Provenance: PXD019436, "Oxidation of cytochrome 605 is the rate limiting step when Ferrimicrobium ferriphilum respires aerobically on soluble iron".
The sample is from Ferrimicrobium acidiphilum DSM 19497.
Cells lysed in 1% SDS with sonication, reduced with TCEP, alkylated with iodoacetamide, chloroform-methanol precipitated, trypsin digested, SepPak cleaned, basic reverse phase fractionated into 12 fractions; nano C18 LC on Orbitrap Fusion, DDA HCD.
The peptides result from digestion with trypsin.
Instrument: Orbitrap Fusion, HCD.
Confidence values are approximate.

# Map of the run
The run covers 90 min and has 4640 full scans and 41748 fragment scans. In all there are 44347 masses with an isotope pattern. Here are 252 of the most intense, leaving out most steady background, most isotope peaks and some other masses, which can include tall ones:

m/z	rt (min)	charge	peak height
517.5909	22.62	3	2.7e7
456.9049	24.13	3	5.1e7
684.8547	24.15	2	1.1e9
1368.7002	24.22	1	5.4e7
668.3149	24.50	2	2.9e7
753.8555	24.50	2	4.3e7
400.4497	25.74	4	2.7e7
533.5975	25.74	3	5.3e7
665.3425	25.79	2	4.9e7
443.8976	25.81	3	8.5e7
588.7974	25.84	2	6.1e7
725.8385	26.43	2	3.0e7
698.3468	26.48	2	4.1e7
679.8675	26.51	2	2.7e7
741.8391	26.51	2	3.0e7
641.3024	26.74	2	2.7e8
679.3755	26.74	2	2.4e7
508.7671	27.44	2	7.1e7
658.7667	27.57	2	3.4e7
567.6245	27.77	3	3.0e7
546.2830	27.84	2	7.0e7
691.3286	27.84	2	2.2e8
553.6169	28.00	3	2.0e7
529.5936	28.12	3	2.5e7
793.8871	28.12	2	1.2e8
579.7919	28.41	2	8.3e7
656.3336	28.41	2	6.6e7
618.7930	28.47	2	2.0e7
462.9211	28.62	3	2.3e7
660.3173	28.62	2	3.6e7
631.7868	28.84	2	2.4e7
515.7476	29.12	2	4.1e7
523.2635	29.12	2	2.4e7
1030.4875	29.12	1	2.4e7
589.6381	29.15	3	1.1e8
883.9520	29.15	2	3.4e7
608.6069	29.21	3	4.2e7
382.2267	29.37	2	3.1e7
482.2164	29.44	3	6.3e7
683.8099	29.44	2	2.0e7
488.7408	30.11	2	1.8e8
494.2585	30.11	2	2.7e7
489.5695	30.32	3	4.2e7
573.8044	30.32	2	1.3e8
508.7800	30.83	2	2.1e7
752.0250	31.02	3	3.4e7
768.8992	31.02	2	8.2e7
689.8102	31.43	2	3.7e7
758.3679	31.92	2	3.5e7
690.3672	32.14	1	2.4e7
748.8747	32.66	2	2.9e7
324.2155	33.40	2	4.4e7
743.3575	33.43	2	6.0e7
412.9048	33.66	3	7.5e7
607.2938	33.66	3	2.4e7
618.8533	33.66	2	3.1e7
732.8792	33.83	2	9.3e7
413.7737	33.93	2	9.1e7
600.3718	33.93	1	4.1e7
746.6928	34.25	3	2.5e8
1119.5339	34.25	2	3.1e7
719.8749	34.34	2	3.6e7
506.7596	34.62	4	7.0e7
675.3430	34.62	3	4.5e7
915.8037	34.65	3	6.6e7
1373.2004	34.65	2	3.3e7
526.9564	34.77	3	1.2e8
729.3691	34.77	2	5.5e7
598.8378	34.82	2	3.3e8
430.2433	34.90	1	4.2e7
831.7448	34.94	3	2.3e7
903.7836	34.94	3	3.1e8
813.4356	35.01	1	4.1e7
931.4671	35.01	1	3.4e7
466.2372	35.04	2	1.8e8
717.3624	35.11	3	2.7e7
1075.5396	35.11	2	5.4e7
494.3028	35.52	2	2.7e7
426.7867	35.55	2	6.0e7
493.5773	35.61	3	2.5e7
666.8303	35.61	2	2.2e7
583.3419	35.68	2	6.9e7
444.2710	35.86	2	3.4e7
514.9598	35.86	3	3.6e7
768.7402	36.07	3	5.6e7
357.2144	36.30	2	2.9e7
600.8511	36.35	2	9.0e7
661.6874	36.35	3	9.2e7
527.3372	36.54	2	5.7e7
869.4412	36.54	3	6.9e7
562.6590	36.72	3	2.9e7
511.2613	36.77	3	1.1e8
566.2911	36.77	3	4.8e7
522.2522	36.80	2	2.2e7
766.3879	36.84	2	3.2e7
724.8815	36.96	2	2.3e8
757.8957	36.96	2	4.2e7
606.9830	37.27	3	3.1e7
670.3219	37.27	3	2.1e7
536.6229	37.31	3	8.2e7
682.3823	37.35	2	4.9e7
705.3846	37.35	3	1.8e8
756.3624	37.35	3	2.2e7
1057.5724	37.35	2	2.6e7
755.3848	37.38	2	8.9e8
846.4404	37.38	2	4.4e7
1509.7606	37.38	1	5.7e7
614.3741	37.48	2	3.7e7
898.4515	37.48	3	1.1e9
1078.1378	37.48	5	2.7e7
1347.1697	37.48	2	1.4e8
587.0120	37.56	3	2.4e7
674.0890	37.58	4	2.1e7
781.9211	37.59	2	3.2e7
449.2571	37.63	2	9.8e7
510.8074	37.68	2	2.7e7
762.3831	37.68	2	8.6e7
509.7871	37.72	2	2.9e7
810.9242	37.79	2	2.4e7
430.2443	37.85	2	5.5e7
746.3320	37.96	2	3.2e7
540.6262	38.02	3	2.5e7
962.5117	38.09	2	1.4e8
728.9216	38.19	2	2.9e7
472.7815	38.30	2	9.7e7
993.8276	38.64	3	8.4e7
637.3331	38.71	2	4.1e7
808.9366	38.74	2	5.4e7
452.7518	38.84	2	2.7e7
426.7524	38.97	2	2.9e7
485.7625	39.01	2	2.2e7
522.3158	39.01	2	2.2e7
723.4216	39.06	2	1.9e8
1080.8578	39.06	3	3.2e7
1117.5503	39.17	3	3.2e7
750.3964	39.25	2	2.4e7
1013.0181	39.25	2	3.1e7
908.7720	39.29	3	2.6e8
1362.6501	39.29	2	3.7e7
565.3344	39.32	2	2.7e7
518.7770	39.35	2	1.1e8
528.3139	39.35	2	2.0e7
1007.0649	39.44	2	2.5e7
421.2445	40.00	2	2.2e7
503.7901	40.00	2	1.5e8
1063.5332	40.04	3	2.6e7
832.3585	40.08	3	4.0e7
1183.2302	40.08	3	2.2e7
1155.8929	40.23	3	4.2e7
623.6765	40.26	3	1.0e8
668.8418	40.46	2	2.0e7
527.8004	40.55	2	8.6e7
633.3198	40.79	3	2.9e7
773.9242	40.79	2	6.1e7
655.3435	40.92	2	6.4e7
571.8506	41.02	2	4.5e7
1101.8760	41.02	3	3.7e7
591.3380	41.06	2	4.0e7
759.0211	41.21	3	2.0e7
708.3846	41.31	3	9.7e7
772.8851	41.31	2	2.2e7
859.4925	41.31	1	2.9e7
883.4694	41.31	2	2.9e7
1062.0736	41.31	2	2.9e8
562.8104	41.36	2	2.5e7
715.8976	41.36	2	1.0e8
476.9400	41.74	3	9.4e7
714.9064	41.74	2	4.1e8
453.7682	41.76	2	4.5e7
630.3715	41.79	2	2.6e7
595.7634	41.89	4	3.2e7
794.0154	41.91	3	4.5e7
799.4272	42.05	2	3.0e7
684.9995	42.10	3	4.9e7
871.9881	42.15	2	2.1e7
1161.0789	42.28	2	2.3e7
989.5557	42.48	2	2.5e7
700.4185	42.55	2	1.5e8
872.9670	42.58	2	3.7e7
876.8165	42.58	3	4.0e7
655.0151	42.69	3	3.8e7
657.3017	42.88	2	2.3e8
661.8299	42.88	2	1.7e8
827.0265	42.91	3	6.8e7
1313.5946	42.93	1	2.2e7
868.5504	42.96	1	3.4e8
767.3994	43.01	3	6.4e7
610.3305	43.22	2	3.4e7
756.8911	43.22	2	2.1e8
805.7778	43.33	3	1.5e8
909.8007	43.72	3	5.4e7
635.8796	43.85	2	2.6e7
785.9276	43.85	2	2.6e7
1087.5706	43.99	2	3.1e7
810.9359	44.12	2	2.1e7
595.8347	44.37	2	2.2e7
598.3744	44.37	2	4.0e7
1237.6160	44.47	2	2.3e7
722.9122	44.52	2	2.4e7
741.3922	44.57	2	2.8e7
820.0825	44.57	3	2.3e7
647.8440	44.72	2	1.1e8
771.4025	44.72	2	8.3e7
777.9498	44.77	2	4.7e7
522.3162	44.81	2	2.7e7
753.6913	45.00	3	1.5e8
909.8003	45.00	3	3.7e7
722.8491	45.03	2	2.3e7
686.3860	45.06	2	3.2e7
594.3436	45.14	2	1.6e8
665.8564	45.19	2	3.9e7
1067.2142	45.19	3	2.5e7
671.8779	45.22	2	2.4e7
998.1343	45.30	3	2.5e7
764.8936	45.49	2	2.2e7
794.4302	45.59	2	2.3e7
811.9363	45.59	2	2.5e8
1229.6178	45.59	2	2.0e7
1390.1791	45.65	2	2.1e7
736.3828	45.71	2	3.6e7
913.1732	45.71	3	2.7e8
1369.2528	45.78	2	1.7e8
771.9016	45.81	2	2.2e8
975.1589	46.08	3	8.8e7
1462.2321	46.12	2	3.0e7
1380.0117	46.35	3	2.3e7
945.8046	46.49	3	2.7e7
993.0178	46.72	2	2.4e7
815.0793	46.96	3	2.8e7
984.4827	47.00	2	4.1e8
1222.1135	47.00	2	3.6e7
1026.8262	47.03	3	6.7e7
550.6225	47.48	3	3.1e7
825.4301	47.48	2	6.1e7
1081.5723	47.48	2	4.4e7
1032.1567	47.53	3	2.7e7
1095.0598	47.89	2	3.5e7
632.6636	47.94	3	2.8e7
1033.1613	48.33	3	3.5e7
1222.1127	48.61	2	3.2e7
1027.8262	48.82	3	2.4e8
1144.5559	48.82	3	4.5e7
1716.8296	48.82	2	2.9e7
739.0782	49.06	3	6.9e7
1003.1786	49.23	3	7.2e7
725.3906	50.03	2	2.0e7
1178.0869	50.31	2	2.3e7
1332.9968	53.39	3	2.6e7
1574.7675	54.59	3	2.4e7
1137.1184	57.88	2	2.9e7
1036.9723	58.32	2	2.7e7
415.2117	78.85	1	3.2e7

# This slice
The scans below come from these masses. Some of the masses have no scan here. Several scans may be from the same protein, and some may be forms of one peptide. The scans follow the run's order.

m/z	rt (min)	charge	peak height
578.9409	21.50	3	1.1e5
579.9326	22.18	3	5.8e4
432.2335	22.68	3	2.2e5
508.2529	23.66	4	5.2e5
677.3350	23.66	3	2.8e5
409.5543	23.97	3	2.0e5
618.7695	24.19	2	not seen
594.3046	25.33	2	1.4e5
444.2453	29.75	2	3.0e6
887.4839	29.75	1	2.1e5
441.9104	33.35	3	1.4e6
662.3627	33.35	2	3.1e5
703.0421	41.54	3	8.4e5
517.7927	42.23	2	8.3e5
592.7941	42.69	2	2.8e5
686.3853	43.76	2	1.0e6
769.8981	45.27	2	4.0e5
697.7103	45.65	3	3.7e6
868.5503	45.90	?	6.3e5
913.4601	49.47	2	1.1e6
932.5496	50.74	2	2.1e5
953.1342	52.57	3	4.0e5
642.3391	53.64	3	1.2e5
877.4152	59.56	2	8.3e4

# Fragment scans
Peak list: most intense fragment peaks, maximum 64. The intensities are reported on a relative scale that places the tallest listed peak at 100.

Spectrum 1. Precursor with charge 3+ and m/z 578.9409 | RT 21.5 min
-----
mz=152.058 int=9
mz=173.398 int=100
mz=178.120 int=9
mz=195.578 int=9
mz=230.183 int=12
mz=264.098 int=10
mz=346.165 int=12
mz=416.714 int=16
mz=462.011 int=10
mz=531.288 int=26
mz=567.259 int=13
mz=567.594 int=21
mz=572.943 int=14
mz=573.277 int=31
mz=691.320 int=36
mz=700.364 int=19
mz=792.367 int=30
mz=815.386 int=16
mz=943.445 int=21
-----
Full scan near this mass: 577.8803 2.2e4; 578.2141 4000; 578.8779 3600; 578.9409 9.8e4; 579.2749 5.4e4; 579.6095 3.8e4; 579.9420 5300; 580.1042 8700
Best hit: VLRTDDDQTC(+57.02)QEVR [strong, 90%]
Annotation:
-----
mz=152.058 int=9 "?"
mz=173.398 int=100 "?"
mz=178.120 int=9 "?"
mz=195.578 int=9 "?"
mz=230.183 int=12 "?"
mz=264.098 int=10 "?"
mz=346.165 int=12 "y5^2"
mz=416.714 int=16 "?"
mz=462.011 int=10 "?"
mz=531.288 int=26 "y4"
mz=567.259 int=13 "?"
mz=567.594 int=21 "?"
mz=572.943 int=14 "p-H2O^3"
mz=573.277 int=31 "?"
mz=691.320 int=36 "y5"
mz=700.364 int=19 "b6"
mz=792.367 int=30 "y6"
mz=815.386 int=16 "b7"
mz=943.445 int=21 "b8"
-----

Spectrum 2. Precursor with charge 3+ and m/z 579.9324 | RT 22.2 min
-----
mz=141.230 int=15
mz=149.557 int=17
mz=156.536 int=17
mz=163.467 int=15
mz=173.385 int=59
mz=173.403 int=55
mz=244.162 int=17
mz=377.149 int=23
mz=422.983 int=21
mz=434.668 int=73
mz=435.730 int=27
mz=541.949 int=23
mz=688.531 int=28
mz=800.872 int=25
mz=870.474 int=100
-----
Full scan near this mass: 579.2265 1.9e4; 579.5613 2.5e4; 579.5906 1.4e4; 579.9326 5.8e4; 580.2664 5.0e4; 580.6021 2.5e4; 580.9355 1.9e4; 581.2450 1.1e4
Best hit: HYAEHDDPSSPEVVR [weak, 60%]
Annotation:
-----
mz=141.230 int=15 "?"
mz=149.557 int=17 "?"
mz=156.536 int=17 "?"
mz=163.467 int=15 "?"
mz=173.385 int=59 "?"
mz=173.403 int=55 "?"
mz=244.162 int=17 "?"
mz=377.149 int=23 "?"
mz=422.983 int=21 "?"
mz=434.668 int=73 "b7^2"
mz=435.730 int=27 "?"
mz=541.949 int=23 "?"
mz=688.531 int=28 "?"
mz=800.872 int=25 "y14^2"
mz=870.474 int=100 "y8"
-----

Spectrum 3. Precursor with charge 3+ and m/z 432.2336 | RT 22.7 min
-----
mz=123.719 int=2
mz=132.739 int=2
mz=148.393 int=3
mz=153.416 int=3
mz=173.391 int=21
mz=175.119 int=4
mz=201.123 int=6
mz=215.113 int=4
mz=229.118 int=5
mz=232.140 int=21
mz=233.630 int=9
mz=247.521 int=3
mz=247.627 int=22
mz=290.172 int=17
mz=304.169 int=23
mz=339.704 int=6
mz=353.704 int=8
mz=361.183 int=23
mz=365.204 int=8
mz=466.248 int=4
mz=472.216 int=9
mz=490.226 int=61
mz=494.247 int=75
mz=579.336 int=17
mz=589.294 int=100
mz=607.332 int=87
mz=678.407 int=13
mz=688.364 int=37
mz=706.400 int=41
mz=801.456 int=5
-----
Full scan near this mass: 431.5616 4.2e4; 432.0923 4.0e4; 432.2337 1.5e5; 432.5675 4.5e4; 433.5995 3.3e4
Best hit: RHAEIVVEEGR [very strong, 99%]
Annotation:
-----
mz=123.719 int=2 "?"
mz=132.739 int=2 "?"
mz=148.393 int=3 "?"
mz=153.416 int=3 "?"
mz=173.391 int=21 "?"
mz=175.119 int=4 "y1"
mz=201.123 int=6 "internal-VE-CO"
mz=215.113 int=4 "y2-NH3"
mz=229.118 int=5 "internal-VE"
mz=232.140 int=21 "y2"
mz=233.630 int=9 "?"
mz=247.521 int=3 "?"
mz=247.627 int=22 "b4^2"
mz=290.172 int=17 "?"
mz=304.169 int=23 "b5^2"
mz=339.704 int=6 "?"
mz=353.704 int=8 "b6^2"
mz=361.183 int=23 "y3"
mz=365.204 int=8 "b3"
mz=466.248 int=4 "?"
mz=472.216 int=9 "y4-H2O"
mz=490.226 int=61 "y4"
mz=494.247 int=75 "b4"
mz=579.336 int=17 "a5"
mz=589.294 int=100 "y5"
mz=607.332 int=87 "b5"
mz=678.407 int=13 "a6"
mz=688.364 int=37 "y6"
mz=706.400 int=41 "b6"
mz=801.456 int=5 "?"
-----

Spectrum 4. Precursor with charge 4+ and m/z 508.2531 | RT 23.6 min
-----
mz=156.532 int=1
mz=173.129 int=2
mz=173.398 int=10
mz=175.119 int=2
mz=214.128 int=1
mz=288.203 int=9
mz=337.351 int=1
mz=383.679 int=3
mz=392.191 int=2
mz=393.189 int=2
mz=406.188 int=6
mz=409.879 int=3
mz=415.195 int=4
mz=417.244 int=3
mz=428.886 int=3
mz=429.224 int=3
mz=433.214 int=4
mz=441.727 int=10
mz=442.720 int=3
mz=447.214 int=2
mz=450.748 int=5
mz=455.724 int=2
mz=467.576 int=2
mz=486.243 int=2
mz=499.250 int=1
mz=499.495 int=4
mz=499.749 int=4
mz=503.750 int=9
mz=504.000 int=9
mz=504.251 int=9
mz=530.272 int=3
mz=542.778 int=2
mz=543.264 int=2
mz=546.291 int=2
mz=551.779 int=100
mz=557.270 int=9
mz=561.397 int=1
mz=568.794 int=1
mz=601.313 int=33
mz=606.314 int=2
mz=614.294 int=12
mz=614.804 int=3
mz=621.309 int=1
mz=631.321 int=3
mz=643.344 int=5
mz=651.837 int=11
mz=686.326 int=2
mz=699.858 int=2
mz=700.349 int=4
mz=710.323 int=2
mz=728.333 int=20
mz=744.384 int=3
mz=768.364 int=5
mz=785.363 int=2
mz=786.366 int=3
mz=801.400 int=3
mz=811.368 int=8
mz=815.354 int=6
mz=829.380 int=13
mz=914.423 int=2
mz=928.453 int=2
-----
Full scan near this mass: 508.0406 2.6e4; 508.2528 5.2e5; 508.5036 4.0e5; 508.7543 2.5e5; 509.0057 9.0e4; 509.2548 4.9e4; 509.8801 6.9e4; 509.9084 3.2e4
Best hit: GRVEDGNTVSDRTPEEIR [very strong, 99%]
Annotation:
-----
mz=156.532 int=1 "?"
mz=173.129 int=2 "?"
mz=173.398 int=10 "?"
mz=175.119 int=2 "y1"
mz=214.128 int=1 "b2"
mz=288.203 int=9 "y2"
mz=337.351 int=1 "?"
mz=383.679 int=3 "?"
mz=392.191 int=2 "?"
mz=393.189 int=2 "?"
mz=406.188 int=6 "b8-H2O^2"
mz=409.879 int=3 "?"
mz=415.195 int=4 "b8^2"
mz=417.244 int=3 "y3"
mz=428.886 int=3 "?"
mz=429.224 int=3 "?"
mz=433.214 int=4 "?"
mz=441.727 int=10 "?"
mz=442.720 int=3 "?"
mz=447.214 int=2 "?"
mz=450.748 int=5 "y7^2"
mz=455.724 int=2 "b9-H2O^2"
mz=467.576 int=2 "?"
mz=486.243 int=2 "?"
mz=499.250 int=1 "y8-H2O^2"
mz=499.495 int=4 "?"
mz=499.749 int=4 "y8-NH3^2"
mz=503.750 int=9 "p-H2O^4"
mz=504.000 int=9 "p-NH3^4"
mz=504.251 int=9 "p-NH3^4 isotope"
mz=530.272 int=3 "?"
mz=542.778 int=2 "y9-H2O^2"
mz=543.264 int=2 "y9-NH3^2"
mz=546.291 int=2 "y4"
mz=551.779 int=100 "y9^2"
mz=557.270 int=9 "b5"
mz=561.397 int=1 "?"
mz=568.794 int=1 "?"
mz=601.313 int=33 "y10^2"
mz=606.314 int=2 "?"
mz=614.294 int=12 "b6"
mz=614.804 int=3 "?"
mz=621.309 int=1 "?"
mz=631.321 int=3 "?"
mz=643.344 int=5 "y5"
mz=651.837 int=11 "y11^2"
mz=686.326 int=2 "?"
mz=699.858 int=2 "y12-H2O^2"
mz=700.349 int=4 "y12-NH3^2"
mz=710.323 int=2 "b7-H2O"
mz=728.333 int=20 "b7"
mz=744.384 int=3 "y6"
mz=768.364 int=5 "?"
mz=785.363 int=2 "?"
mz=786.366 int=3 "y14-NH3^2"
mz=801.400 int=3 "?"
mz=811.368 int=8 "b8-H2O"
mz=815.354 int=6 "?"
mz=829.380 int=13 "b8"
mz=914.423 int=2 "?"
mz=928.453 int=2 "b9"
-----

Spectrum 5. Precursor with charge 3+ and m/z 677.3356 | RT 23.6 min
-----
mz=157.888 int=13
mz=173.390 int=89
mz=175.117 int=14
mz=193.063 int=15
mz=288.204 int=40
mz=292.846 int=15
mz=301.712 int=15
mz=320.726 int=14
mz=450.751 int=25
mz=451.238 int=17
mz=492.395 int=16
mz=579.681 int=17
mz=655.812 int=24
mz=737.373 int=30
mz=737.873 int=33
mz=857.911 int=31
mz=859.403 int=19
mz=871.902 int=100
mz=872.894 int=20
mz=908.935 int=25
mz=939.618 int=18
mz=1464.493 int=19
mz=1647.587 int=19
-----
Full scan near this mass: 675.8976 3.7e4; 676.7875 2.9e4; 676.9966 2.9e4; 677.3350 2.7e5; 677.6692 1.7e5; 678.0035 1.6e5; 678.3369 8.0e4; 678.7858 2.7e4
Same neutral mass as scan 4, in a different charge state and at about the same time. Shared peaks include that scan's y1, y2 and y7^2.
Best hit: GRVEDGNTVSDRTPEEIR [strong, 90%]
Annotation:
-----
mz=157.888 int=13 "?"
mz=173.390 int=89 "?"
mz=175.117 int=14 "y1"
mz=193.063 int=15 "?"
mz=288.204 int=40 "y2"
mz=292.846 int=15 "?"
mz=301.712 int=15 "?"
mz=320.726 int=14 "?"
mz=450.751 int=25 "y7^2"
mz=451.238 int=17 "?"
mz=492.395 int=16 "?"
mz=579.681 int=17 "?"
mz=655.812 int=24 "?"
mz=737.373 int=30 "y13^2"
mz=737.873 int=33 "y13^2 isotope"
mz=857.911 int=31 "?"
mz=859.403 int=19 "y15^2"
mz=871.902 int=100 "b16^2"
mz=872.894 int=20 "?"
mz=908.935 int=25 "y16^2"
mz=939.618 int=18 "?"
mz=1464.493 int=19 "?"
mz=1647.587 int=19 "?"
-----

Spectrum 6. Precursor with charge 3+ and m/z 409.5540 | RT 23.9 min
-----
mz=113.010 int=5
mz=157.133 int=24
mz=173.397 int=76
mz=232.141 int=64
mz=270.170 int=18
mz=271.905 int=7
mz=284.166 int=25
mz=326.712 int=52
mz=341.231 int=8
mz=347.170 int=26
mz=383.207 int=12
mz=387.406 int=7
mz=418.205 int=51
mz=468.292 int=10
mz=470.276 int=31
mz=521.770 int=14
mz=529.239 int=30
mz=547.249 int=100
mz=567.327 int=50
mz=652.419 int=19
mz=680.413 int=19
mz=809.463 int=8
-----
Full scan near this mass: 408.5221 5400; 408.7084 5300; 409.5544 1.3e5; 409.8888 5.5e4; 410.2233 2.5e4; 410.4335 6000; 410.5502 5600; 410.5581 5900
Best hit: AIREPIEAN(+0.98)GR [very strong, 99%]
Annotation:
-----
mz=113.010 int=5 "?"
mz=157.133 int=24 "a2"
mz=173.397 int=76 "?"
mz=232.141 int=64 "y2"
mz=270.170 int=18 "?"
mz=271.905 int=7 "?"
mz=284.166 int=25 "b5^2"
mz=326.712 int=52 "?"
mz=341.231 int=8 "b3"
mz=347.170 int=26 "y3"
mz=383.207 int=12 "internal-REP"
mz=387.406 int=7 "?"
mz=418.205 int=51 "y4"
mz=468.292 int=10 "?"
mz=470.276 int=31 "b4"
mz=521.770 int=14 "y9^2"
mz=529.239 int=30 "y5-H2O"
mz=547.249 int=100 "y5"
mz=567.327 int=50 "b5"
mz=652.419 int=19 "a6"
mz=680.413 int=19 "b6"
mz=809.463 int=8 "b7"
-----

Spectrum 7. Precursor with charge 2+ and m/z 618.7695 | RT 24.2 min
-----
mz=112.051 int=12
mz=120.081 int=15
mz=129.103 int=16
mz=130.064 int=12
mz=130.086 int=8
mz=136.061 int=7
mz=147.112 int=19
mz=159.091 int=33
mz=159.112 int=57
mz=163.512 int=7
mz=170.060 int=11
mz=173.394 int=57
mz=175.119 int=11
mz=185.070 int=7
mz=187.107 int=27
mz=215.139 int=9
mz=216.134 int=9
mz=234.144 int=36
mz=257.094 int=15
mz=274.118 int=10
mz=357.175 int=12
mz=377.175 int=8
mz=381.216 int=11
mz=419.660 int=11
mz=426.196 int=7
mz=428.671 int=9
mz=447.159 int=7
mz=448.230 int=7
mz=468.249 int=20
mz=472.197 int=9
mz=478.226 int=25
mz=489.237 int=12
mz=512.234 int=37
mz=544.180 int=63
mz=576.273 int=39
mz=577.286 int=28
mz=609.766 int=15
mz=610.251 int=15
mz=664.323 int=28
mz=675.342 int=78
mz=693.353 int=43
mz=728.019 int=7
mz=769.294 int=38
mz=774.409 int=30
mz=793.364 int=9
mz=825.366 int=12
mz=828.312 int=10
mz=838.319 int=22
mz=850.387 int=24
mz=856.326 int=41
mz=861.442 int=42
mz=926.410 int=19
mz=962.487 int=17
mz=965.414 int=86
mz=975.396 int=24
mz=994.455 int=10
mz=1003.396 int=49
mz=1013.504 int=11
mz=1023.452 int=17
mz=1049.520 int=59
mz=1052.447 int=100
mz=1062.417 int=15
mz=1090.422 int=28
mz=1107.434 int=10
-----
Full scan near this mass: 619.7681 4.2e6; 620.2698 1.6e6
Best hit: C(+39.99)ERDPQSFSK [moderate, 70%]
Annotation:
-----
mz=112.051 int=12 "?"
mz=120.081 int=15 "immonium F"
mz=129.103 int=16 "y1-H2O"
mz=130.064 int=12 "?"
mz=130.086 int=8 "y1-NH3"
mz=136.061 int=7 "?"
mz=147.112 int=19 "y1"
mz=159.091 int=33 "?"
mz=159.112 int=57 "?"
mz=163.512 int=7 "?"
mz=170.060 int=11 "?"
mz=173.394 int=57 "?"
mz=175.119 int=11 "?"
mz=185.070 int=7 "?"
mz=187.107 int=27 "?"
mz=215.139 int=9 "?"
mz=216.134 int=9 "y2-H2O"
mz=234.144 int=36 "y2"
mz=257.094 int=15 "?"
mz=274.118 int=10 "?"
mz=357.175 int=12 "?"
mz=377.175 int=8 "?"
mz=381.216 int=11 "y3"
mz=419.660 int=11 "b7-H2O^2"
mz=426.196 int=7 "?"
mz=428.671 int=9 "b7^2"
mz=447.159 int=7 "?"
mz=448.230 int=7 "?"
mz=468.249 int=20 "y4"
mz=472.197 int=9 "?"
mz=478.226 int=25 "?"
mz=489.237 int=12 "?"
mz=512.234 int=37 "?"
mz=544.180 int=63 "b4"
mz=576.273 int=39 "?"
mz=577.286 int=28 "?"
mz=609.766 int=15 "p-H2O^2"
mz=610.251 int=15 "p-NH3^2"
mz=664.323 int=28 "?"
mz=675.342 int=78 "y6-H2O"
mz=693.353 int=43 "y6"
mz=728.019 int=7 "?"
mz=769.294 int=38 "b6"
mz=774.409 int=30 "?"
mz=793.364 int=9 "?"
mz=825.366 int=12 "?"
mz=828.312 int=10 "?"
mz=838.319 int=22 "b7-H2O"
mz=850.387 int=24 "?"
mz=856.326 int=41 "b7"
mz=861.442 int=42 "?"
mz=926.410 int=19 "?"
mz=962.487 int=17 "?"
mz=965.414 int=86 "?"
mz=975.396 int=24 "a8"
mz=994.455 int=10 "?"
mz=1003.396 int=49 "b8"
mz=1013.504 int=11 "?"
mz=1023.452 int=17 "?"
mz=1049.520 int=59 "?"
mz=1052.447 int=100 "?"
mz=1062.417 int=15 "?"
mz=1090.422 int=28 "b9"
mz=1107.434 int=10 "?"
-----

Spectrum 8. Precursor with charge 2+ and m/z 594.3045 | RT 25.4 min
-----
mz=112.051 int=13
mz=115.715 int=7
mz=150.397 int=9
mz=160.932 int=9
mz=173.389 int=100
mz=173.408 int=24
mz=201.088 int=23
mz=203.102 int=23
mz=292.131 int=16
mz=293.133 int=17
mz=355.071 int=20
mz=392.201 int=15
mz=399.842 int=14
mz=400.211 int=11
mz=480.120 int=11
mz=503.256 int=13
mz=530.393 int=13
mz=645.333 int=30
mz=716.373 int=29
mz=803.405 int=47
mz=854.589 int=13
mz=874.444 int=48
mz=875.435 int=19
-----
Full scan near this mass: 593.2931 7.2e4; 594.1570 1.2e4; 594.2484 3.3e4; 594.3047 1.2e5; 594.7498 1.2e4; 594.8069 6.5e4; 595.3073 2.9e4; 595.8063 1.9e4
Best hit: EAIASAAANDVR [very strong, 99%]
Annotation:
-----
mz=112.051 int=13 "?"
mz=115.715 int=7 "?"
mz=150.397 int=9 "?"
mz=160.932 int=9 "?"
mz=173.389 int=100 "?"
mz=173.408 int=24 "?"
mz=201.088 int=23 "b2"
mz=203.102 int=23 "?"
mz=292.131 int=16 "?"
mz=293.133 int=17 "?"
mz=355.071 int=20 "?"
mz=392.201 int=15 "?"
mz=399.842 int=14 "?"
mz=400.211 int=11 "?"
mz=480.120 int=11 "?"
mz=503.256 int=13 "y4"
mz=530.393 int=13 "?"
mz=645.333 int=30 "y6"
mz=716.373 int=29 "y7"
mz=803.405 int=47 "y8"
mz=854.589 int=13 "?"
mz=874.444 int=48 "y9"
mz=875.435 int=19 "?"
-----

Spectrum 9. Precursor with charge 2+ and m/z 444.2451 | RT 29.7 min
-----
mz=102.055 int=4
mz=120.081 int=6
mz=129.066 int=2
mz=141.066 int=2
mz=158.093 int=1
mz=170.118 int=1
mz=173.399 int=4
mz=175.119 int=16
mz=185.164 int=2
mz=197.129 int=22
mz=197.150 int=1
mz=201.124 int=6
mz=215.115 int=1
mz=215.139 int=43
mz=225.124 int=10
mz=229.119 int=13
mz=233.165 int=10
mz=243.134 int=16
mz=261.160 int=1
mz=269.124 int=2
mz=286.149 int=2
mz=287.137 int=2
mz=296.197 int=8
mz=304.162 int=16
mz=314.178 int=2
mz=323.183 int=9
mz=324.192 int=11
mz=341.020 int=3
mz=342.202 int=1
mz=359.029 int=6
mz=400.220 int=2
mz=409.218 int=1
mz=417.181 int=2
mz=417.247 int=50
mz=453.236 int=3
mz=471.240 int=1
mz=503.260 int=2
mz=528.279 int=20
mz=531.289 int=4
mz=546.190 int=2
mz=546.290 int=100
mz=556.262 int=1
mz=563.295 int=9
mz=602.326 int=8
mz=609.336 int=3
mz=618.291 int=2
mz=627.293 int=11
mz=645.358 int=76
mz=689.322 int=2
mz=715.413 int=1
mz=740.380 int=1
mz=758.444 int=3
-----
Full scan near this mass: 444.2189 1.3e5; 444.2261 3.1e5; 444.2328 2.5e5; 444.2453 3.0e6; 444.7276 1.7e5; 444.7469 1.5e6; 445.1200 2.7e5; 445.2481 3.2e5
Best hit: ELVELER [very strong, 99%]
Annotation:
-----
mz=102.055 int=4 "a1"
mz=120.081 int=6 "?"
mz=129.066 int=2 "?"
mz=141.066 int=2 "?"
mz=158.093 int=1 "y1-NH3"
mz=170.118 int=1 "?"
mz=173.399 int=4 "?"
mz=175.119 int=16 "y1"
mz=185.164 int=2 "?"
mz=197.129 int=22 "?"
mz=197.150 int=1 "?"
mz=201.124 int=6 "internal-VE-CO"
mz=215.115 int=1 "?"
mz=215.139 int=43 "a2"
mz=225.124 int=10 "b2-H2O"
mz=229.119 int=13 "internal-VE"
mz=233.165 int=10 "?"
mz=243.134 int=16 "b2"
mz=261.160 int=1 "?"
mz=269.124 int=2 "?"
mz=286.149 int=2 "y2-H2O"
mz=287.137 int=2 "y2-NH3"
mz=296.197 int=8 "?"
mz=304.162 int=16 "y2"
mz=314.178 int=2 "y5-H2O^2"
mz=323.183 int=9 "y5^2"
mz=324.192 int=11 "b3-H2O"
mz=341.020 int=3 "?"
mz=342.202 int=1 "b3"
mz=359.029 int=6 "?"
mz=400.220 int=2 "y3-NH3"
mz=409.218 int=1 "?"
mz=417.181 int=2 "?"
mz=417.247 int=50 "y3"
mz=453.236 int=3 "b4-H2O"
mz=471.240 int=1 "?"
mz=503.260 int=2 "?"
mz=528.279 int=20 "y4-H2O"
mz=531.289 int=4 "?"
mz=546.190 int=2 "?"
mz=546.290 int=100 "y4"
mz=556.262 int=1 "?"
mz=563.295 int=9 "?"
mz=602.326 int=8 "?"
mz=609.336 int=3 "?"
mz=618.291 int=2 "?"
mz=627.293 int=11 "?"
mz=645.358 int=76 "y5"
mz=689.322 int=2 "?"
mz=715.413 int=1 "?"
mz=740.380 int=1 "?"
mz=758.444 int=3 "y6"
-----

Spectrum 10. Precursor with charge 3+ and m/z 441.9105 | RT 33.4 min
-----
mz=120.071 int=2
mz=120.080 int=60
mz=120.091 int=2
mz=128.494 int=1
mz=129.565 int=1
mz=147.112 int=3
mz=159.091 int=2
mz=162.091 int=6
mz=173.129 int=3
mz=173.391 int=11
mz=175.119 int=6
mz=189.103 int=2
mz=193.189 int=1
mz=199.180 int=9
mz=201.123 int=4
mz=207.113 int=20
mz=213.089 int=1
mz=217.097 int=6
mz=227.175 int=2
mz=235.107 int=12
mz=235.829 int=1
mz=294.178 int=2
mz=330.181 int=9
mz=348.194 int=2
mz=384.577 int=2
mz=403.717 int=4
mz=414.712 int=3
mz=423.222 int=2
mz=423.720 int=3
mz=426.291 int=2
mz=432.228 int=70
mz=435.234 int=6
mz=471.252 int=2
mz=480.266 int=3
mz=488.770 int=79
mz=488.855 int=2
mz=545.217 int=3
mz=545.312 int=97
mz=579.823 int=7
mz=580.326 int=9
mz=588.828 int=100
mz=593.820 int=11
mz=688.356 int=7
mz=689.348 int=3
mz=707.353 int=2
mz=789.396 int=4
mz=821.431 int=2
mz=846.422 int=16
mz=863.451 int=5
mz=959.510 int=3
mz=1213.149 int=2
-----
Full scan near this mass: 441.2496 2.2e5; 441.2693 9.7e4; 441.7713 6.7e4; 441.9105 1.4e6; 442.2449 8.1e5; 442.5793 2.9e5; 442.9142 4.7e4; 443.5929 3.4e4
Best hit: FSLIGTGGRPYR [very strong, 99%]
Annotation:
-----
mz=120.071 int=2 "?"
mz=120.080 int=60 "immonium F"
mz=120.091 int=2 "?"
mz=128.494 int=1 "?"
mz=129.565 int=1 "?"
mz=147.112 int=3 "?"
mz=159.091 int=2 "?"
mz=162.091 int=6 "?"
mz=173.129 int=3 "internal-SL-CO"
mz=173.391 int=11 "?"
mz=175.119 int=6 "y1"
mz=189.103 int=2 "?"
mz=193.189 int=1 "?"
mz=199.180 int=9 "internal-LI-CO"
mz=201.123 int=4 "internal-SL"
mz=207.113 int=20 "a2"
mz=213.089 int=1 "?"
mz=217.097 int=6 "b2-H2O"
mz=227.175 int=2 "internal-LI"
mz=235.107 int=12 "b2"
mz=235.829 int=1 "?"
mz=294.178 int=2 "?"
mz=330.181 int=9 "b3-H2O"
mz=348.194 int=2 "b3"
mz=384.577 int=2 "?"
mz=403.717 int=4 "y7^2"
mz=414.712 int=3 "?"
mz=423.222 int=2 "y8-H2O^2"
mz=423.720 int=3 "y8-NH3^2"
mz=426.291 int=2 "?"
mz=432.228 int=70 "y8^2"
mz=435.234 int=6 "y3"
mz=471.252 int=2 "?"
mz=480.266 int=3 "?"
mz=488.770 int=79 "y9^2"
mz=488.855 int=2 "?"
mz=545.217 int=3 "?"
mz=545.312 int=97 "y10^2"
mz=579.823 int=7 "y11-H2O^2"
mz=580.326 int=9 "y11-H2O^2 isotope"
mz=588.828 int=100 "y11^2"
mz=593.820 int=11 "?"
mz=688.356 int=7 "y6-NH3"
mz=689.348 int=3 "?"
mz=707.353 int=2 "?"
mz=789.396 int=4 "y7-NH3"
mz=821.431 int=2 "?"
mz=846.422 int=16 "y8-NH3"
mz=863.451 int=5 "y8"
mz=959.510 int=3 "y9-NH3"
mz=1213.149 int=2 "?"
-----

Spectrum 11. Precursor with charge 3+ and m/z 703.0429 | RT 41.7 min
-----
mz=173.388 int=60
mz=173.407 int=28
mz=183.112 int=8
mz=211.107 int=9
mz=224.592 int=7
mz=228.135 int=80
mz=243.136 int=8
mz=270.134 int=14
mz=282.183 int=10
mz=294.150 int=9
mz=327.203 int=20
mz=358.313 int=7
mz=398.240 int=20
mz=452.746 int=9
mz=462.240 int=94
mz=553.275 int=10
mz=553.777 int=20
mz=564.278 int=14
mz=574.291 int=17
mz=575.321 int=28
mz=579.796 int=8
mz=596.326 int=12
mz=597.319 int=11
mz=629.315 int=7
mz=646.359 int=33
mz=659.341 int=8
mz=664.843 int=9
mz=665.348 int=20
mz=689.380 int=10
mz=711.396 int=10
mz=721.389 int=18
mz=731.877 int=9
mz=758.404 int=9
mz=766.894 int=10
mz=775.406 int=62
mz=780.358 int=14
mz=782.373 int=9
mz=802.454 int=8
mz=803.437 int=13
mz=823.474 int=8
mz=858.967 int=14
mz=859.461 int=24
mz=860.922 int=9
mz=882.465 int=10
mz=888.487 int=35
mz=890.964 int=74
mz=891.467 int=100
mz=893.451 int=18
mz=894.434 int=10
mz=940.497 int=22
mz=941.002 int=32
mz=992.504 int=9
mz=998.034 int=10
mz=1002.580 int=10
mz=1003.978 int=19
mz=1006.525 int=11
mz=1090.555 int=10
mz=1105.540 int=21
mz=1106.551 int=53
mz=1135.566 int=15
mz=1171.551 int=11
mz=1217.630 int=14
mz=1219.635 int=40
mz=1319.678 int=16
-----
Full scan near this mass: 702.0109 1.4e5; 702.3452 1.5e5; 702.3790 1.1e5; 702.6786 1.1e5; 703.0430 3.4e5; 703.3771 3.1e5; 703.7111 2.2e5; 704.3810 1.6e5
Best hit: LNVPSEHLSEIIEALPAM(+15.99)K [very strong, 99%]
Annotation:
-----
mz=173.388 int=60 "?"
mz=173.407 int=28 "?"
mz=183.112 int=8 "?"
mz=211.107 int=9 "b2-NH3"
mz=224.592 int=7 "?"
mz=228.135 int=80 "b2"
mz=243.136 int=8 "internal-EI"
mz=270.134 int=14 "?"
mz=282.183 int=10 "internal-ALP"
mz=294.150 int=9 "y2"
mz=327.203 int=20 "b3"
mz=358.313 int=7 "?"
mz=398.240 int=20 "y4-CH4SO"
mz=452.746 int=9 "?"
mz=462.240 int=94 "y4"
mz=553.275 int=10 "?"
mz=553.777 int=20 "b10^2"
mz=564.278 int=14 "internal-PSEHL"
mz=574.291 int=17 "?"
mz=575.321 int=28 "y5"
mz=579.796 int=8 "?"
mz=596.326 int=12 "?"
mz=597.319 int=11 "?"
mz=629.315 int=7 "?"
mz=646.359 int=33 "y6"
mz=659.341 int=8 "?"
mz=664.843 int=9 "?"
mz=665.348 int=20 "y18^3"
mz=689.380 int=10 "?"
mz=711.396 int=10 "?"
mz=721.389 int=18 "?"
mz=731.877 int=9 "?"
mz=758.404 int=9 "?"
mz=766.894 int=10 "b14^2"
mz=775.406 int=62 "y7"
mz=780.358 int=14 "?"
mz=782.373 int=9 "?"
mz=802.454 int=8 "?"
mz=803.437 int=13 "?"
mz=823.474 int=8 "?"
mz=858.967 int=14 "y16-CH4SO^2"
mz=859.461 int=24 "y16-CH4SO^2 isotope"
mz=860.922 int=9 "?"
mz=882.465 int=10 "?"
mz=888.487 int=35 "y8"
mz=890.964 int=74 "y16^2"
mz=891.467 int=100 "y16^2 isotope"
mz=893.451 int=18 "?"
mz=894.434 int=10 "?"
mz=940.497 int=22 "y17^2"
mz=941.002 int=32 "y17^2 isotope"
mz=992.504 int=9 "?"
mz=998.034 int=10 "?"
mz=1002.580 int=10 "?"
mz=1003.978 int=19 "?"
mz=1006.525 int=11 "?"
mz=1090.555 int=10 "?"
mz=1105.540 int=21 "?"
mz=1106.551 int=53 "b10"
mz=1135.566 int=15 "?"
mz=1171.551 int=11 "?"
mz=1217.630 int=14 "?"
mz=1219.635 int=40 "b11"
mz=1319.678 int=16 "?"
-----

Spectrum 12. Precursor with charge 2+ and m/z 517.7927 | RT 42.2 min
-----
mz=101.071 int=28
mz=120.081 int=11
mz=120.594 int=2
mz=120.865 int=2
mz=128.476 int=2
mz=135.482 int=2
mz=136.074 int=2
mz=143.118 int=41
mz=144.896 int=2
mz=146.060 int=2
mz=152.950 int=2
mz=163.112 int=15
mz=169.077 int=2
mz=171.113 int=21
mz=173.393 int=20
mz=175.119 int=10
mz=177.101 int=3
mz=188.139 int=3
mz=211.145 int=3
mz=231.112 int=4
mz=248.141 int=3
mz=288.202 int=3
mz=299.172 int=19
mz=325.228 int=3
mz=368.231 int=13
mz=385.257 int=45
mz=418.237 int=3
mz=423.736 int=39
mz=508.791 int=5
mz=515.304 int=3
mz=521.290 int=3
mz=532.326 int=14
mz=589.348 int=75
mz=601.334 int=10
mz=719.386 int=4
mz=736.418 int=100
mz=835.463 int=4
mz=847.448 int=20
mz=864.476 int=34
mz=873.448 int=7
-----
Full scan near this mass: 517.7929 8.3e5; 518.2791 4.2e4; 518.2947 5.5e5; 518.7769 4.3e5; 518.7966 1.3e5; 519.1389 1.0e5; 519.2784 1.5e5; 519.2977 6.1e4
Best hit: GLQFGFPIR [very strong, 99%]
Annotation:
-----
mz=101.071 int=28 "immonium Q"
mz=120.081 int=11 "immonium F"
mz=120.594 int=2 "?"
mz=120.865 int=2 "?"
mz=128.476 int=2 "?"
mz=135.482 int=2 "?"
mz=136.074 int=2 "?"
mz=143.118 int=41 "a2"
mz=144.896 int=2 "?"
mz=146.060 int=2 "?"
mz=152.950 int=2 "?"
mz=163.112 int=15 "?"
mz=169.077 int=2 "?"
mz=171.113 int=21 "b2"
mz=173.393 int=20 "?"
mz=175.119 int=10 "y1"
mz=177.101 int=3 "?"
mz=188.139 int=3 "?"
mz=211.145 int=3 "internal-PI"
mz=231.112 int=4 "?"
mz=248.141 int=3 "?"
mz=288.202 int=3 "y2"
mz=299.172 int=19 "b3"
mz=325.228 int=3 "?"
mz=368.231 int=13 "y3-NH3"
mz=385.257 int=45 "y3"
mz=418.237 int=3 "?"
mz=423.736 int=39 "?"
mz=508.791 int=5 "p-H2O^2"
mz=515.304 int=3 "y4-NH3"
mz=521.290 int=3 "?"
mz=532.326 int=14 "y4"
mz=589.348 int=75 "y5"
mz=601.334 int=10 "?"
mz=719.386 int=4 "y6-NH3"
mz=736.418 int=100 "y6"
mz=835.463 int=4 "?"
mz=847.448 int=20 "y7-NH3"
mz=864.476 int=34 "y7"
mz=873.448 int=7 "?"
-----

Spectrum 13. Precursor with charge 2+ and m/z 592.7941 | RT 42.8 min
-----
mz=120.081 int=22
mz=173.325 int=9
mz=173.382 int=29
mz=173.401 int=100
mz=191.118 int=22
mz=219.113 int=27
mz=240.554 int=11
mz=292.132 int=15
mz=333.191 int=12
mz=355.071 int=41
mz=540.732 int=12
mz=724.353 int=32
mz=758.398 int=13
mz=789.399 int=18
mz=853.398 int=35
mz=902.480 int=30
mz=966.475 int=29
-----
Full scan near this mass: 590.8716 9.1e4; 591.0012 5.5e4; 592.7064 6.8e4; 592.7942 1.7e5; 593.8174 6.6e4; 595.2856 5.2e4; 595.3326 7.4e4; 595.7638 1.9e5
Best hit: FALEMM(+15.99)LTGR [weak, 50%]; or FALEM(+15.99)MLTGR [very weak, 35%]
Annotation (top candidate):
-----
mz=120.081 int=22 "immonium F"
mz=173.325 int=9 "?"
mz=173.382 int=29 "?"
mz=173.401 int=100 "?"
mz=191.118 int=22 "a2"
mz=219.113 int=27 "b2"
mz=240.554 int=11 "?"
mz=292.132 int=15 "?"
mz=333.191 int=12 "y3"
mz=355.071 int=41 "?"
mz=540.732 int=12 "?"
mz=724.353 int=32 "y6"
mz=758.398 int=13 "?"
mz=789.399 int=18 "y7-CH4SO"
mz=853.398 int=35 "y7"
mz=902.480 int=30 "y8-CH4SO"
mz=966.475 int=29 "y8"
-----

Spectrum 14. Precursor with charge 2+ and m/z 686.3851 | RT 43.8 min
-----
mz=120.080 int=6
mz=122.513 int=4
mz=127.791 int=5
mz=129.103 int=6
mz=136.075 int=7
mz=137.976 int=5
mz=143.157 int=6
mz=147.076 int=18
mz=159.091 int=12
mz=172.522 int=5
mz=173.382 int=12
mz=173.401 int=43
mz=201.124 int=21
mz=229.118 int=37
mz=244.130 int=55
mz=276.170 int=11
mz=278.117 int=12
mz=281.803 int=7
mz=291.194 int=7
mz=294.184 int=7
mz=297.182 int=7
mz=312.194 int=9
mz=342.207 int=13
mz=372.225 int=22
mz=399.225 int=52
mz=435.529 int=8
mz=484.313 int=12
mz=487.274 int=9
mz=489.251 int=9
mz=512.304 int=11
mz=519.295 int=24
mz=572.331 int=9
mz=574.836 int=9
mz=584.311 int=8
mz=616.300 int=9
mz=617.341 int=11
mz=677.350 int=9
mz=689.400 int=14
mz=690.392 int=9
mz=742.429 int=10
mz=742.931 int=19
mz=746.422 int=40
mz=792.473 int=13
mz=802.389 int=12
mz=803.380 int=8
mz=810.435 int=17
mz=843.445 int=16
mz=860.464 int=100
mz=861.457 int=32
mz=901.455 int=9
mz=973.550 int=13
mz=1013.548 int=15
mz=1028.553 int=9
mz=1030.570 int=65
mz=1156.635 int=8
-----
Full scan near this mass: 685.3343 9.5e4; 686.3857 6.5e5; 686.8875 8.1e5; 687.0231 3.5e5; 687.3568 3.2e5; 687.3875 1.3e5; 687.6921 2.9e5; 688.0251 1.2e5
Best hit: DLLGINGGIFKPQ [very strong, 99%]
Annotation:
-----
mz=120.080 int=6 "immonium F"
mz=122.513 int=4 "?"
mz=127.791 int=5 "?"
mz=129.103 int=6 "?"
mz=136.075 int=7 "?"
mz=137.976 int=5 "?"
mz=143.157 int=6 "?"
mz=147.076 int=18 "y1"
mz=159.091 int=12 "?"
mz=172.522 int=5 "?"
mz=173.382 int=12 "?"
mz=173.401 int=43 "?"
mz=201.124 int=21 "a2"
mz=229.118 int=37 "b2"
mz=244.130 int=55 "y2"
mz=276.170 int=11 "internal-FK"
mz=278.117 int=12 "?"
mz=281.803 int=7 "?"
mz=291.194 int=7 "?"
mz=294.184 int=7 "?"
mz=297.182 int=7 "?"
mz=312.194 int=9 "?"
mz=342.207 int=13 "b3"
mz=372.225 int=22 "y3"
mz=399.225 int=52 "b4"
mz=435.529 int=8 "?"
mz=484.313 int=12 "a5"
mz=487.274 int=9 "y9^2"
mz=489.251 int=9 "?"
mz=512.304 int=11 "b5"
mz=519.295 int=24 "y4"
mz=572.331 int=9 "y11^2"
mz=574.836 int=9 "?"
mz=584.311 int=8 "?"
mz=616.300 int=9 "?"
mz=617.341 int=11 "?"
mz=677.350 int=9 "?"
mz=689.400 int=14 "y6"
mz=690.392 int=9 "?"
mz=742.429 int=10 "?"
mz=742.931 int=19 "?"
mz=746.422 int=40 "y7"
mz=792.473 int=13 "?"
mz=802.389 int=12 "?"
mz=803.380 int=8 "?"
mz=810.435 int=17 "?"
mz=843.445 int=16 "y8-NH3"
mz=860.464 int=100 "y8"
mz=861.457 int=32 "?"
mz=901.455 int=9 "?"
mz=973.550 int=13 "y9"
mz=1013.548 int=15 "y10-NH3"
mz=1028.553 int=9 "?"
mz=1030.570 int=65 "y10"
mz=1156.635 int=8 "?"
-----

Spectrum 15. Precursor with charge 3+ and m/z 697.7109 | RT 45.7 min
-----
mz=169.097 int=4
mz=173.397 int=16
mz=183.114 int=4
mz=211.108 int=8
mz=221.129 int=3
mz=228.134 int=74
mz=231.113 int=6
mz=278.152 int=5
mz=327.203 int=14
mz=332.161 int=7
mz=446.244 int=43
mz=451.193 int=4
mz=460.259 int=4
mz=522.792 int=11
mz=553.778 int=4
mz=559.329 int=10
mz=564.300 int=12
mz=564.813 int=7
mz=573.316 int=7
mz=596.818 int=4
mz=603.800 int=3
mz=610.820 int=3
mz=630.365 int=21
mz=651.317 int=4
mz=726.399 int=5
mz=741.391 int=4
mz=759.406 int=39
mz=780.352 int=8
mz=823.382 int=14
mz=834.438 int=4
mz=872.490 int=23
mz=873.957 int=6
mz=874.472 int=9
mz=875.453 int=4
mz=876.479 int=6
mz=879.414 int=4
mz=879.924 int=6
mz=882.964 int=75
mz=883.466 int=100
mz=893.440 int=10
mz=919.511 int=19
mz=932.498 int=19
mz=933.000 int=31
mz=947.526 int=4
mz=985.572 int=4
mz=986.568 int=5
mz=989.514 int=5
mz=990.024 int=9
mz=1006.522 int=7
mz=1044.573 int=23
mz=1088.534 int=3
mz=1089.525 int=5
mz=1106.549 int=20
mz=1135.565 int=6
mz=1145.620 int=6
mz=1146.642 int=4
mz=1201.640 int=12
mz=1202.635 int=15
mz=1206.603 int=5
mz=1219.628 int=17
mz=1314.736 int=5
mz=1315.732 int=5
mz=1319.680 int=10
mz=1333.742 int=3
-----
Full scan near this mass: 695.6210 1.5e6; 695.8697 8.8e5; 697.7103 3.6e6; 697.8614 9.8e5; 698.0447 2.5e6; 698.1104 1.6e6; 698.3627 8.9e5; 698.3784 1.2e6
Relative to scan 11, the neutral mass is about 16.00 Da lighter. The peaks in common include that scan's b2, b3, b10, b10^2 and b11. Moved by the same mass: scan 11's y2 to 278.152, y4 to 446.244, y5 to 559.329, y6 to 630.365, y7 to 759.406.
Best hit: LNVPSEHLSEIIEALPAMK [very strong, 99%]
Annotation:
-----
mz=169.097 int=4 "internal-PA"
mz=173.397 int=16 "?"
mz=183.114 int=4 "?"
mz=211.108 int=8 "b2-NH3"
mz=221.129 int=3 "?"
mz=228.134 int=74 "b2"
mz=231.113 int=6 "?"
mz=278.152 int=5 "y2"
mz=327.203 int=14 "b3"
mz=332.161 int=7 "y3-NH3"
mz=446.244 int=43 "y4"
mz=451.193 int=4 "internal-PSEH"
mz=460.259 int=4 "?"
mz=522.792 int=11 "?"
mz=553.778 int=4 "b10^2"
mz=559.329 int=10 "y5"
mz=564.300 int=12 "?"
mz=564.813 int=7 "?"
mz=573.316 int=7 "?"
mz=596.818 int=4 "?"
mz=603.800 int=3 "?"
mz=610.820 int=3 "?"
mz=630.365 int=21 "y6"
mz=651.317 int=4 "?"
mz=726.399 int=5 "y13^2"
mz=741.391 int=4 "y7-H2O"
mz=759.406 int=39 "y7"
mz=780.352 int=8 "?"
mz=823.382 int=14 "?"
mz=834.438 int=4 "y15^2"
mz=872.490 int=23 "y8"
mz=873.957 int=6 "y16-H2O^2"
mz=874.472 int=9 "?"
mz=875.453 int=4 "?"
mz=876.479 int=6 "?"
mz=879.414 int=4 "?"
mz=879.924 int=6 "?"
mz=882.964 int=75 "y16^2"
mz=883.466 int=100 "y16^2 isotope"
mz=893.440 int=10 "?"
mz=919.511 int=19 "?"
mz=932.498 int=19 "y17^2"
mz=933.000 int=31 "y17^2 isotope"
mz=947.526 int=4 "?"
mz=985.572 int=4 "y9"
mz=986.568 int=5 "y9 isotope"
mz=989.514 int=5 "y18^2"
mz=990.024 int=9 "y18^2 isotope"
mz=1006.522 int=7 "?"
mz=1044.573 int=23 "?"
mz=1088.534 int=3 "b10-H2O"
mz=1089.525 int=5 "b10-NH3"
mz=1106.549 int=20 "b10"
mz=1135.565 int=6 "?"
mz=1145.620 int=6 "?"
mz=1146.642 int=4 "?"
mz=1201.640 int=12 "y11"
mz=1202.635 int=15 "y11 isotope"
mz=1206.603 int=5 "?"
mz=1219.628 int=17 "b11"
mz=1314.736 int=5 "y12"
mz=1315.732 int=5 "y12 isotope"
mz=1319.680 int=10 "?"
mz=1333.742 int=3 "?"
-----

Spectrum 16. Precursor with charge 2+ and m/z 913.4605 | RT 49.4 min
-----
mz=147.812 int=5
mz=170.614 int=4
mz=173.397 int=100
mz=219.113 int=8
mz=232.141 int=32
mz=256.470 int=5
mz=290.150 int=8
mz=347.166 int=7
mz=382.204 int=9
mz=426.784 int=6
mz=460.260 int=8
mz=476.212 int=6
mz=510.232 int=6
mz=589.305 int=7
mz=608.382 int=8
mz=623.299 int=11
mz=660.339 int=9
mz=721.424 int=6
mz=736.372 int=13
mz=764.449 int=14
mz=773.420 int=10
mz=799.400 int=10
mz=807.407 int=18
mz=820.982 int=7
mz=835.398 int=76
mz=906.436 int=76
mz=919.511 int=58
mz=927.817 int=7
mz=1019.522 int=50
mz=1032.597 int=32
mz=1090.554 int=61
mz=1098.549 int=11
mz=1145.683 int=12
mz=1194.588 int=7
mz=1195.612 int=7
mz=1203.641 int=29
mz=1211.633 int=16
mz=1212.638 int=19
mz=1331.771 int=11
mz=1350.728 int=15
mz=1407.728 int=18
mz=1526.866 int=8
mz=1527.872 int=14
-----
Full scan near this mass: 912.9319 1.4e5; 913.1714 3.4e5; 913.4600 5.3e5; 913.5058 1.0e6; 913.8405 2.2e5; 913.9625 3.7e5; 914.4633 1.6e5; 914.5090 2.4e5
Best hit: FAAQ(+0.98)GFLALAPDLYN(+0.98)GR [very strong, 99%]
Annotation:
-----
mz=147.812 int=5 "?"
mz=170.614 int=4 "?"
mz=173.397 int=100 "?"
mz=219.113 int=8 "b2"
mz=232.141 int=32 "y2"
mz=256.470 int=5 "?"
mz=290.150 int=8 "b3"
mz=347.166 int=7 "y3"
mz=382.204 int=9 "?"
mz=426.784 int=6 "?"
mz=460.260 int=8 "?"
mz=476.212 int=6 "b5"
mz=510.232 int=6 "y4"
mz=589.305 int=7 "?"
mz=608.382 int=8 "?"
mz=623.299 int=11 "?"
mz=660.339 int=9 "?"
mz=721.424 int=6 "?"
mz=736.372 int=13 "b7"
mz=764.449 int=14 "?"
mz=773.420 int=10 "?"
mz=799.400 int=10 "?"
mz=807.407 int=18 "b8"
mz=820.982 int=7 "?"
mz=835.398 int=76 "y7"
mz=906.436 int=76 "y8"
mz=919.511 int=58 "?"
mz=927.817 int=7 "?"
mz=1019.522 int=50 "y9"
mz=1032.597 int=32 "?"
mz=1090.554 int=61 "y10"
mz=1098.549 int=11 "?"
mz=1145.683 int=12 "?"
mz=1194.588 int=7 "?"
mz=1195.612 int=7 "?"
mz=1203.641 int=29 "y11"
mz=1211.633 int=16 "?"
mz=1212.638 int=19 "?"
mz=1331.771 int=11 "?"
mz=1350.728 int=15 "?"
mz=1407.728 int=18 "y13"
mz=1526.866 int=8 "?"
mz=1527.872 int=14 "?"
-----

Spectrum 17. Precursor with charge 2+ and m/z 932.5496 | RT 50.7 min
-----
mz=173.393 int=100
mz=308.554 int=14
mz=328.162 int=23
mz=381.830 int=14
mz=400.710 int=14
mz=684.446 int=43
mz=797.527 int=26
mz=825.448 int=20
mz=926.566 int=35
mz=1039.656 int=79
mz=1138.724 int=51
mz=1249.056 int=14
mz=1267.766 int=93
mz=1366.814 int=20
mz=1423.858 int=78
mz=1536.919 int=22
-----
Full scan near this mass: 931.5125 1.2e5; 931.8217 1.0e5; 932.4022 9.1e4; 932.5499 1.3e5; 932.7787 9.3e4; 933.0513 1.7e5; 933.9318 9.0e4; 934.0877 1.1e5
Best hit: AQQLGVEVIELPVLLSR [very strong, 99%]
Annotation:
-----
mz=173.393 int=100 "?"
mz=308.554 int=14 "?"
mz=328.162 int=23 "b3"
mz=381.830 int=14 "?"
mz=400.710 int=14 "?"
mz=684.446 int=43 "y6"
mz=797.527 int=26 "y7"
mz=825.448 int=20 "b8"
mz=926.566 int=35 "y8"
mz=1039.656 int=79 "y9"
mz=1138.724 int=51 "y10"
mz=1249.056 int=14 "?"
mz=1267.766 int=93 "y11"
mz=1366.814 int=20 "?"
mz=1423.858 int=78 "y13"
mz=1536.919 int=22 "?"
-----

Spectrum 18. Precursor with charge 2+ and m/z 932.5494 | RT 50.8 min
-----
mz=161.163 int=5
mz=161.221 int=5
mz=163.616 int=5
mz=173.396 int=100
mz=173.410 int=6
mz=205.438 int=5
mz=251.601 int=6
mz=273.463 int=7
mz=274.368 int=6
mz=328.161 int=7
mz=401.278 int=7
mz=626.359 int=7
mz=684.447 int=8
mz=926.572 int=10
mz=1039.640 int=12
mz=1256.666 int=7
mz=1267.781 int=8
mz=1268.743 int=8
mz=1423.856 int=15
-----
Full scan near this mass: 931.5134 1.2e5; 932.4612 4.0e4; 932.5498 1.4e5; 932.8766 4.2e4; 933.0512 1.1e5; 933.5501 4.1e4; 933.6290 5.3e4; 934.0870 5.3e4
Same precursor as scan 17 and at about the same time. Shared peaks include that scan's b3, y6, y8, y9, y11 and y13.
Best hit: AQQLGVEVIELPVLLSR [strong, 90%]
Annotation:
-----
mz=161.163 int=5 "?"
mz=161.221 int=5 "?"
mz=163.616 int=5 "?"
mz=173.396 int=100 "?"
mz=173.410 int=6 "?"
mz=205.438 int=5 "?"
mz=251.601 int=6 "?"
mz=273.463 int=7 "?"
mz=274.368 int=6 "?"
mz=328.161 int=7 "b3"
mz=401.278 int=7 "?"
mz=626.359 int=7 "?"
mz=684.447 int=8 "y6"
mz=926.572 int=10 "y8"
mz=1039.640 int=12 "y9"
mz=1256.666 int=7 "?"
mz=1267.781 int=8 "y11"
mz=1268.743 int=8 "?"
mz=1423.856 int=15 "y13"
-----

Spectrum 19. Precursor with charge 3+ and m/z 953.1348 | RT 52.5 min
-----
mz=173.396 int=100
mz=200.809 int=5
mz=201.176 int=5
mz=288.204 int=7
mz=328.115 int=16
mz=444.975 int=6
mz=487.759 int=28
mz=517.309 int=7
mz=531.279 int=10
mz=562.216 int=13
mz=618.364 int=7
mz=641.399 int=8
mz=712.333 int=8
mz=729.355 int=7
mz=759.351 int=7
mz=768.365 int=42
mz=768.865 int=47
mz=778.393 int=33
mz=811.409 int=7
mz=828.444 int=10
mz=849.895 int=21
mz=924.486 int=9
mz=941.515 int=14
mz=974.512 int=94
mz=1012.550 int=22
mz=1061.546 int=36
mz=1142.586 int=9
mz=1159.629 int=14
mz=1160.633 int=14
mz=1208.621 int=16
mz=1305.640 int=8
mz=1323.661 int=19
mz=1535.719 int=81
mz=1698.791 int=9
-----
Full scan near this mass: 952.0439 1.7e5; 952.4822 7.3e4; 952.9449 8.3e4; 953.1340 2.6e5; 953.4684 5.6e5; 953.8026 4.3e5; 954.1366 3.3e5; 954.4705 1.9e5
Best hit: EFAGNPIVLAFYPDDFSPVC(+57.02)TTQLR [very strong, 99%]
Annotation:
-----
mz=173.396 int=100 "?"
mz=200.809 int=5 "?"
mz=201.176 int=5 "?"
mz=288.204 int=7 "y2"
mz=328.115 int=16 "internal-PDD"
mz=444.975 int=6 "?"
mz=487.759 int=28 "y8^2"
mz=517.309 int=7 "y4"
mz=531.279 int=10 "y9^2"
mz=562.216 int=13 "internal-PDDFS"
mz=618.364 int=7 "y5"
mz=641.399 int=8 "?"
mz=712.333 int=8 "b7-NH3"
mz=729.355 int=7 "b7"
mz=759.351 int=7 "y13-H2O^2"
mz=768.365 int=42 "y13^2"
mz=768.865 int=47 "y13^2 isotope"
mz=778.393 int=33 "y6"
mz=811.409 int=7 "b8-NH3"
mz=828.444 int=10 "?"
mz=849.895 int=21 "y14^2"
mz=924.486 int=9 "b9-NH3"
mz=941.515 int=14 "b9"
mz=974.512 int=94 "y8"
mz=1012.550 int=22 "b10"
mz=1061.546 int=36 "y9"
mz=1142.586 int=9 "b11-NH3"
mz=1159.629 int=14 "b11"
mz=1160.633 int=14 "b11 isotope"
mz=1208.621 int=16 "y10"
mz=1305.640 int=8 "b12-NH3"
mz=1323.661 int=19 "y11"
mz=1535.719 int=81 "y13"
mz=1698.791 int=9 "y14"
-----

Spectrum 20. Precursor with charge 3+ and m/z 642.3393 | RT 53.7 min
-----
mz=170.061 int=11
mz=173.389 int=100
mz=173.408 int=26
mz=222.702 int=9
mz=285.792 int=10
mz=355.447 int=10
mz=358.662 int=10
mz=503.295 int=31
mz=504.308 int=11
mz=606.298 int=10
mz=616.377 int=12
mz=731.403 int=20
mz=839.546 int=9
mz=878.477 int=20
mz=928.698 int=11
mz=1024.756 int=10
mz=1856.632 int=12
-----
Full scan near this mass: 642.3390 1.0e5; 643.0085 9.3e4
Best hit: EIATYVAEGLFDLGITGR [weak, 60%]
Annotation:
-----
mz=170.061 int=11 "?"
mz=173.389 int=100 "?"
mz=173.408 int=26 "?"
mz=222.702 int=9 "?"
mz=285.792 int=10 "?"
mz=355.447 int=10 "?"
mz=358.662 int=10 "?"
mz=503.295 int=31 "y5"
mz=504.308 int=11 "?"
mz=606.298 int=10 "?"
mz=616.377 int=12 "y6"
mz=731.403 int=20 "y7"
mz=839.546 int=9 "?"
mz=878.477 int=20 "y8"
mz=928.698 int=11 "?"
mz=1024.756 int=10 "?"
mz=1856.632 int=12 "?"
-----

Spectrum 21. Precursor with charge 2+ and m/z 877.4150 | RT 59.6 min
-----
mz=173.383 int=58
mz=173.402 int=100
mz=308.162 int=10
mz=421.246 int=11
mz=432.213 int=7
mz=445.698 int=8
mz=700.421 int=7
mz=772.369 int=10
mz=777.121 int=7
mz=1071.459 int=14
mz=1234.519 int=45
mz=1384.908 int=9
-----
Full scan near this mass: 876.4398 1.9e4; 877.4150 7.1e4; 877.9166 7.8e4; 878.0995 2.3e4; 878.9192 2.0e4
Best hit: (-17.03)-QVPLVYDFWGFEDR [strong, 90%]
Annotation:
-----
mz=173.383 int=58 "?"
mz=173.402 int=100 "?"
mz=308.162 int=10 "b3"
mz=421.246 int=11 "b4"
mz=432.213 int=7 "?"
mz=445.698 int=8 "?"
mz=700.421 int=7 "?"
mz=772.369 int=10 "y12^2"
mz=777.121 int=7 "?"
mz=1071.459 int=14 "y8"
mz=1234.519 int=45 "y9"
mz=1384.908 int=9 "?"
-----

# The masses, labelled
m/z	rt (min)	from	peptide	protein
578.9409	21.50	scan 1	VLRTDDDQTC(+57.02)QEVR	glyA
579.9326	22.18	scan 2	HYAEHDDPSSPEVVR (uncertain)	clcD1, if the peptide is right
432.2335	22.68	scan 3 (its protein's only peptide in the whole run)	RHAEIVVEEGR	odhI (rests on one peptide)
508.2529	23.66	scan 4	GRVEDGNTVSDRTPEEIR	fusA1
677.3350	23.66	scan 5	GRVEDGNTVSDRTPEEIR	fusA1
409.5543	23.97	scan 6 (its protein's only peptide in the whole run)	AIREPIEAN(+0.98)GR	Orc1-like AAA ATPase domain-containing protein (A0A0D8FSQ2) (rests on one peptide)
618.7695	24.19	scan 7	C(+39.99)ERDPQSFSK (uncertain)	fusA1, if the peptide is right
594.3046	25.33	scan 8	EAIASAAANDVR	mdh
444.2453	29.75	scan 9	ELVELER	ligA
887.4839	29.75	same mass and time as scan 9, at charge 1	ELVELER	ligA
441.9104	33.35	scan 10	FSLIGTGGRPYR	bcp1
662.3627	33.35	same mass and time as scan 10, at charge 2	FSLIGTGGRPYR	bcp1
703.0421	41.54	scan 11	LNVPSEHLSEIIEALPAM(+15.99)K	hisG
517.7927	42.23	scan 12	GLQFGFPIR	mdh
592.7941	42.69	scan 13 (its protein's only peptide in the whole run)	FALEMM(+15.99)LTGR (site uncertain)	echA83 (rests on one peptide)
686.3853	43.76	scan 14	DLLGINGGIFKPQ	mdh
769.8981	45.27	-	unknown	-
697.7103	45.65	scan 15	LNVPSEHLSEIIEALPAMK	hisG
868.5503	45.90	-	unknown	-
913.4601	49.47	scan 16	FAAQ(+0.98)GFLALAPDLYN(+0.98)GR	clcD1
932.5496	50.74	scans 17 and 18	AQQLGVEVIELPVLLSR	ligA
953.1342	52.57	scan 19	EFAGNPIVLAFYPDDFSPVC(+57.02)TTQLR	bcp1
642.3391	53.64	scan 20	EIATYVAEGLFDLGITGR (uncertain)	hisG, if the peptide is right
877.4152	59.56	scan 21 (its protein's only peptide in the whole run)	(-17.03)-QVPLVYDFWGFEDR	LigB family dioxygenase (A0A0D8FPW6) (rests on one peptide)

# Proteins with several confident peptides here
- Scans 8, 12 and 14: 3 peptides of Malate dehydrogenase (mdh, A0A0D8FV66). These scans cover residues 100-112, 114-125 and 278-286 of its 327 residues.
- Scans 9, 17 and 18: 2 peptides of DNA ligase (ligA, A0A0D8FYL9). These scans cover residues 38-44 and 634-650 of its 654 residues.
- Scans 10 and 19: 2 peptides of thioredoxin-dependent peroxiredoxin (bcp1, A0A0D8FXG0). These scans cover residues 13-24 and 27-51 of its 162 residues.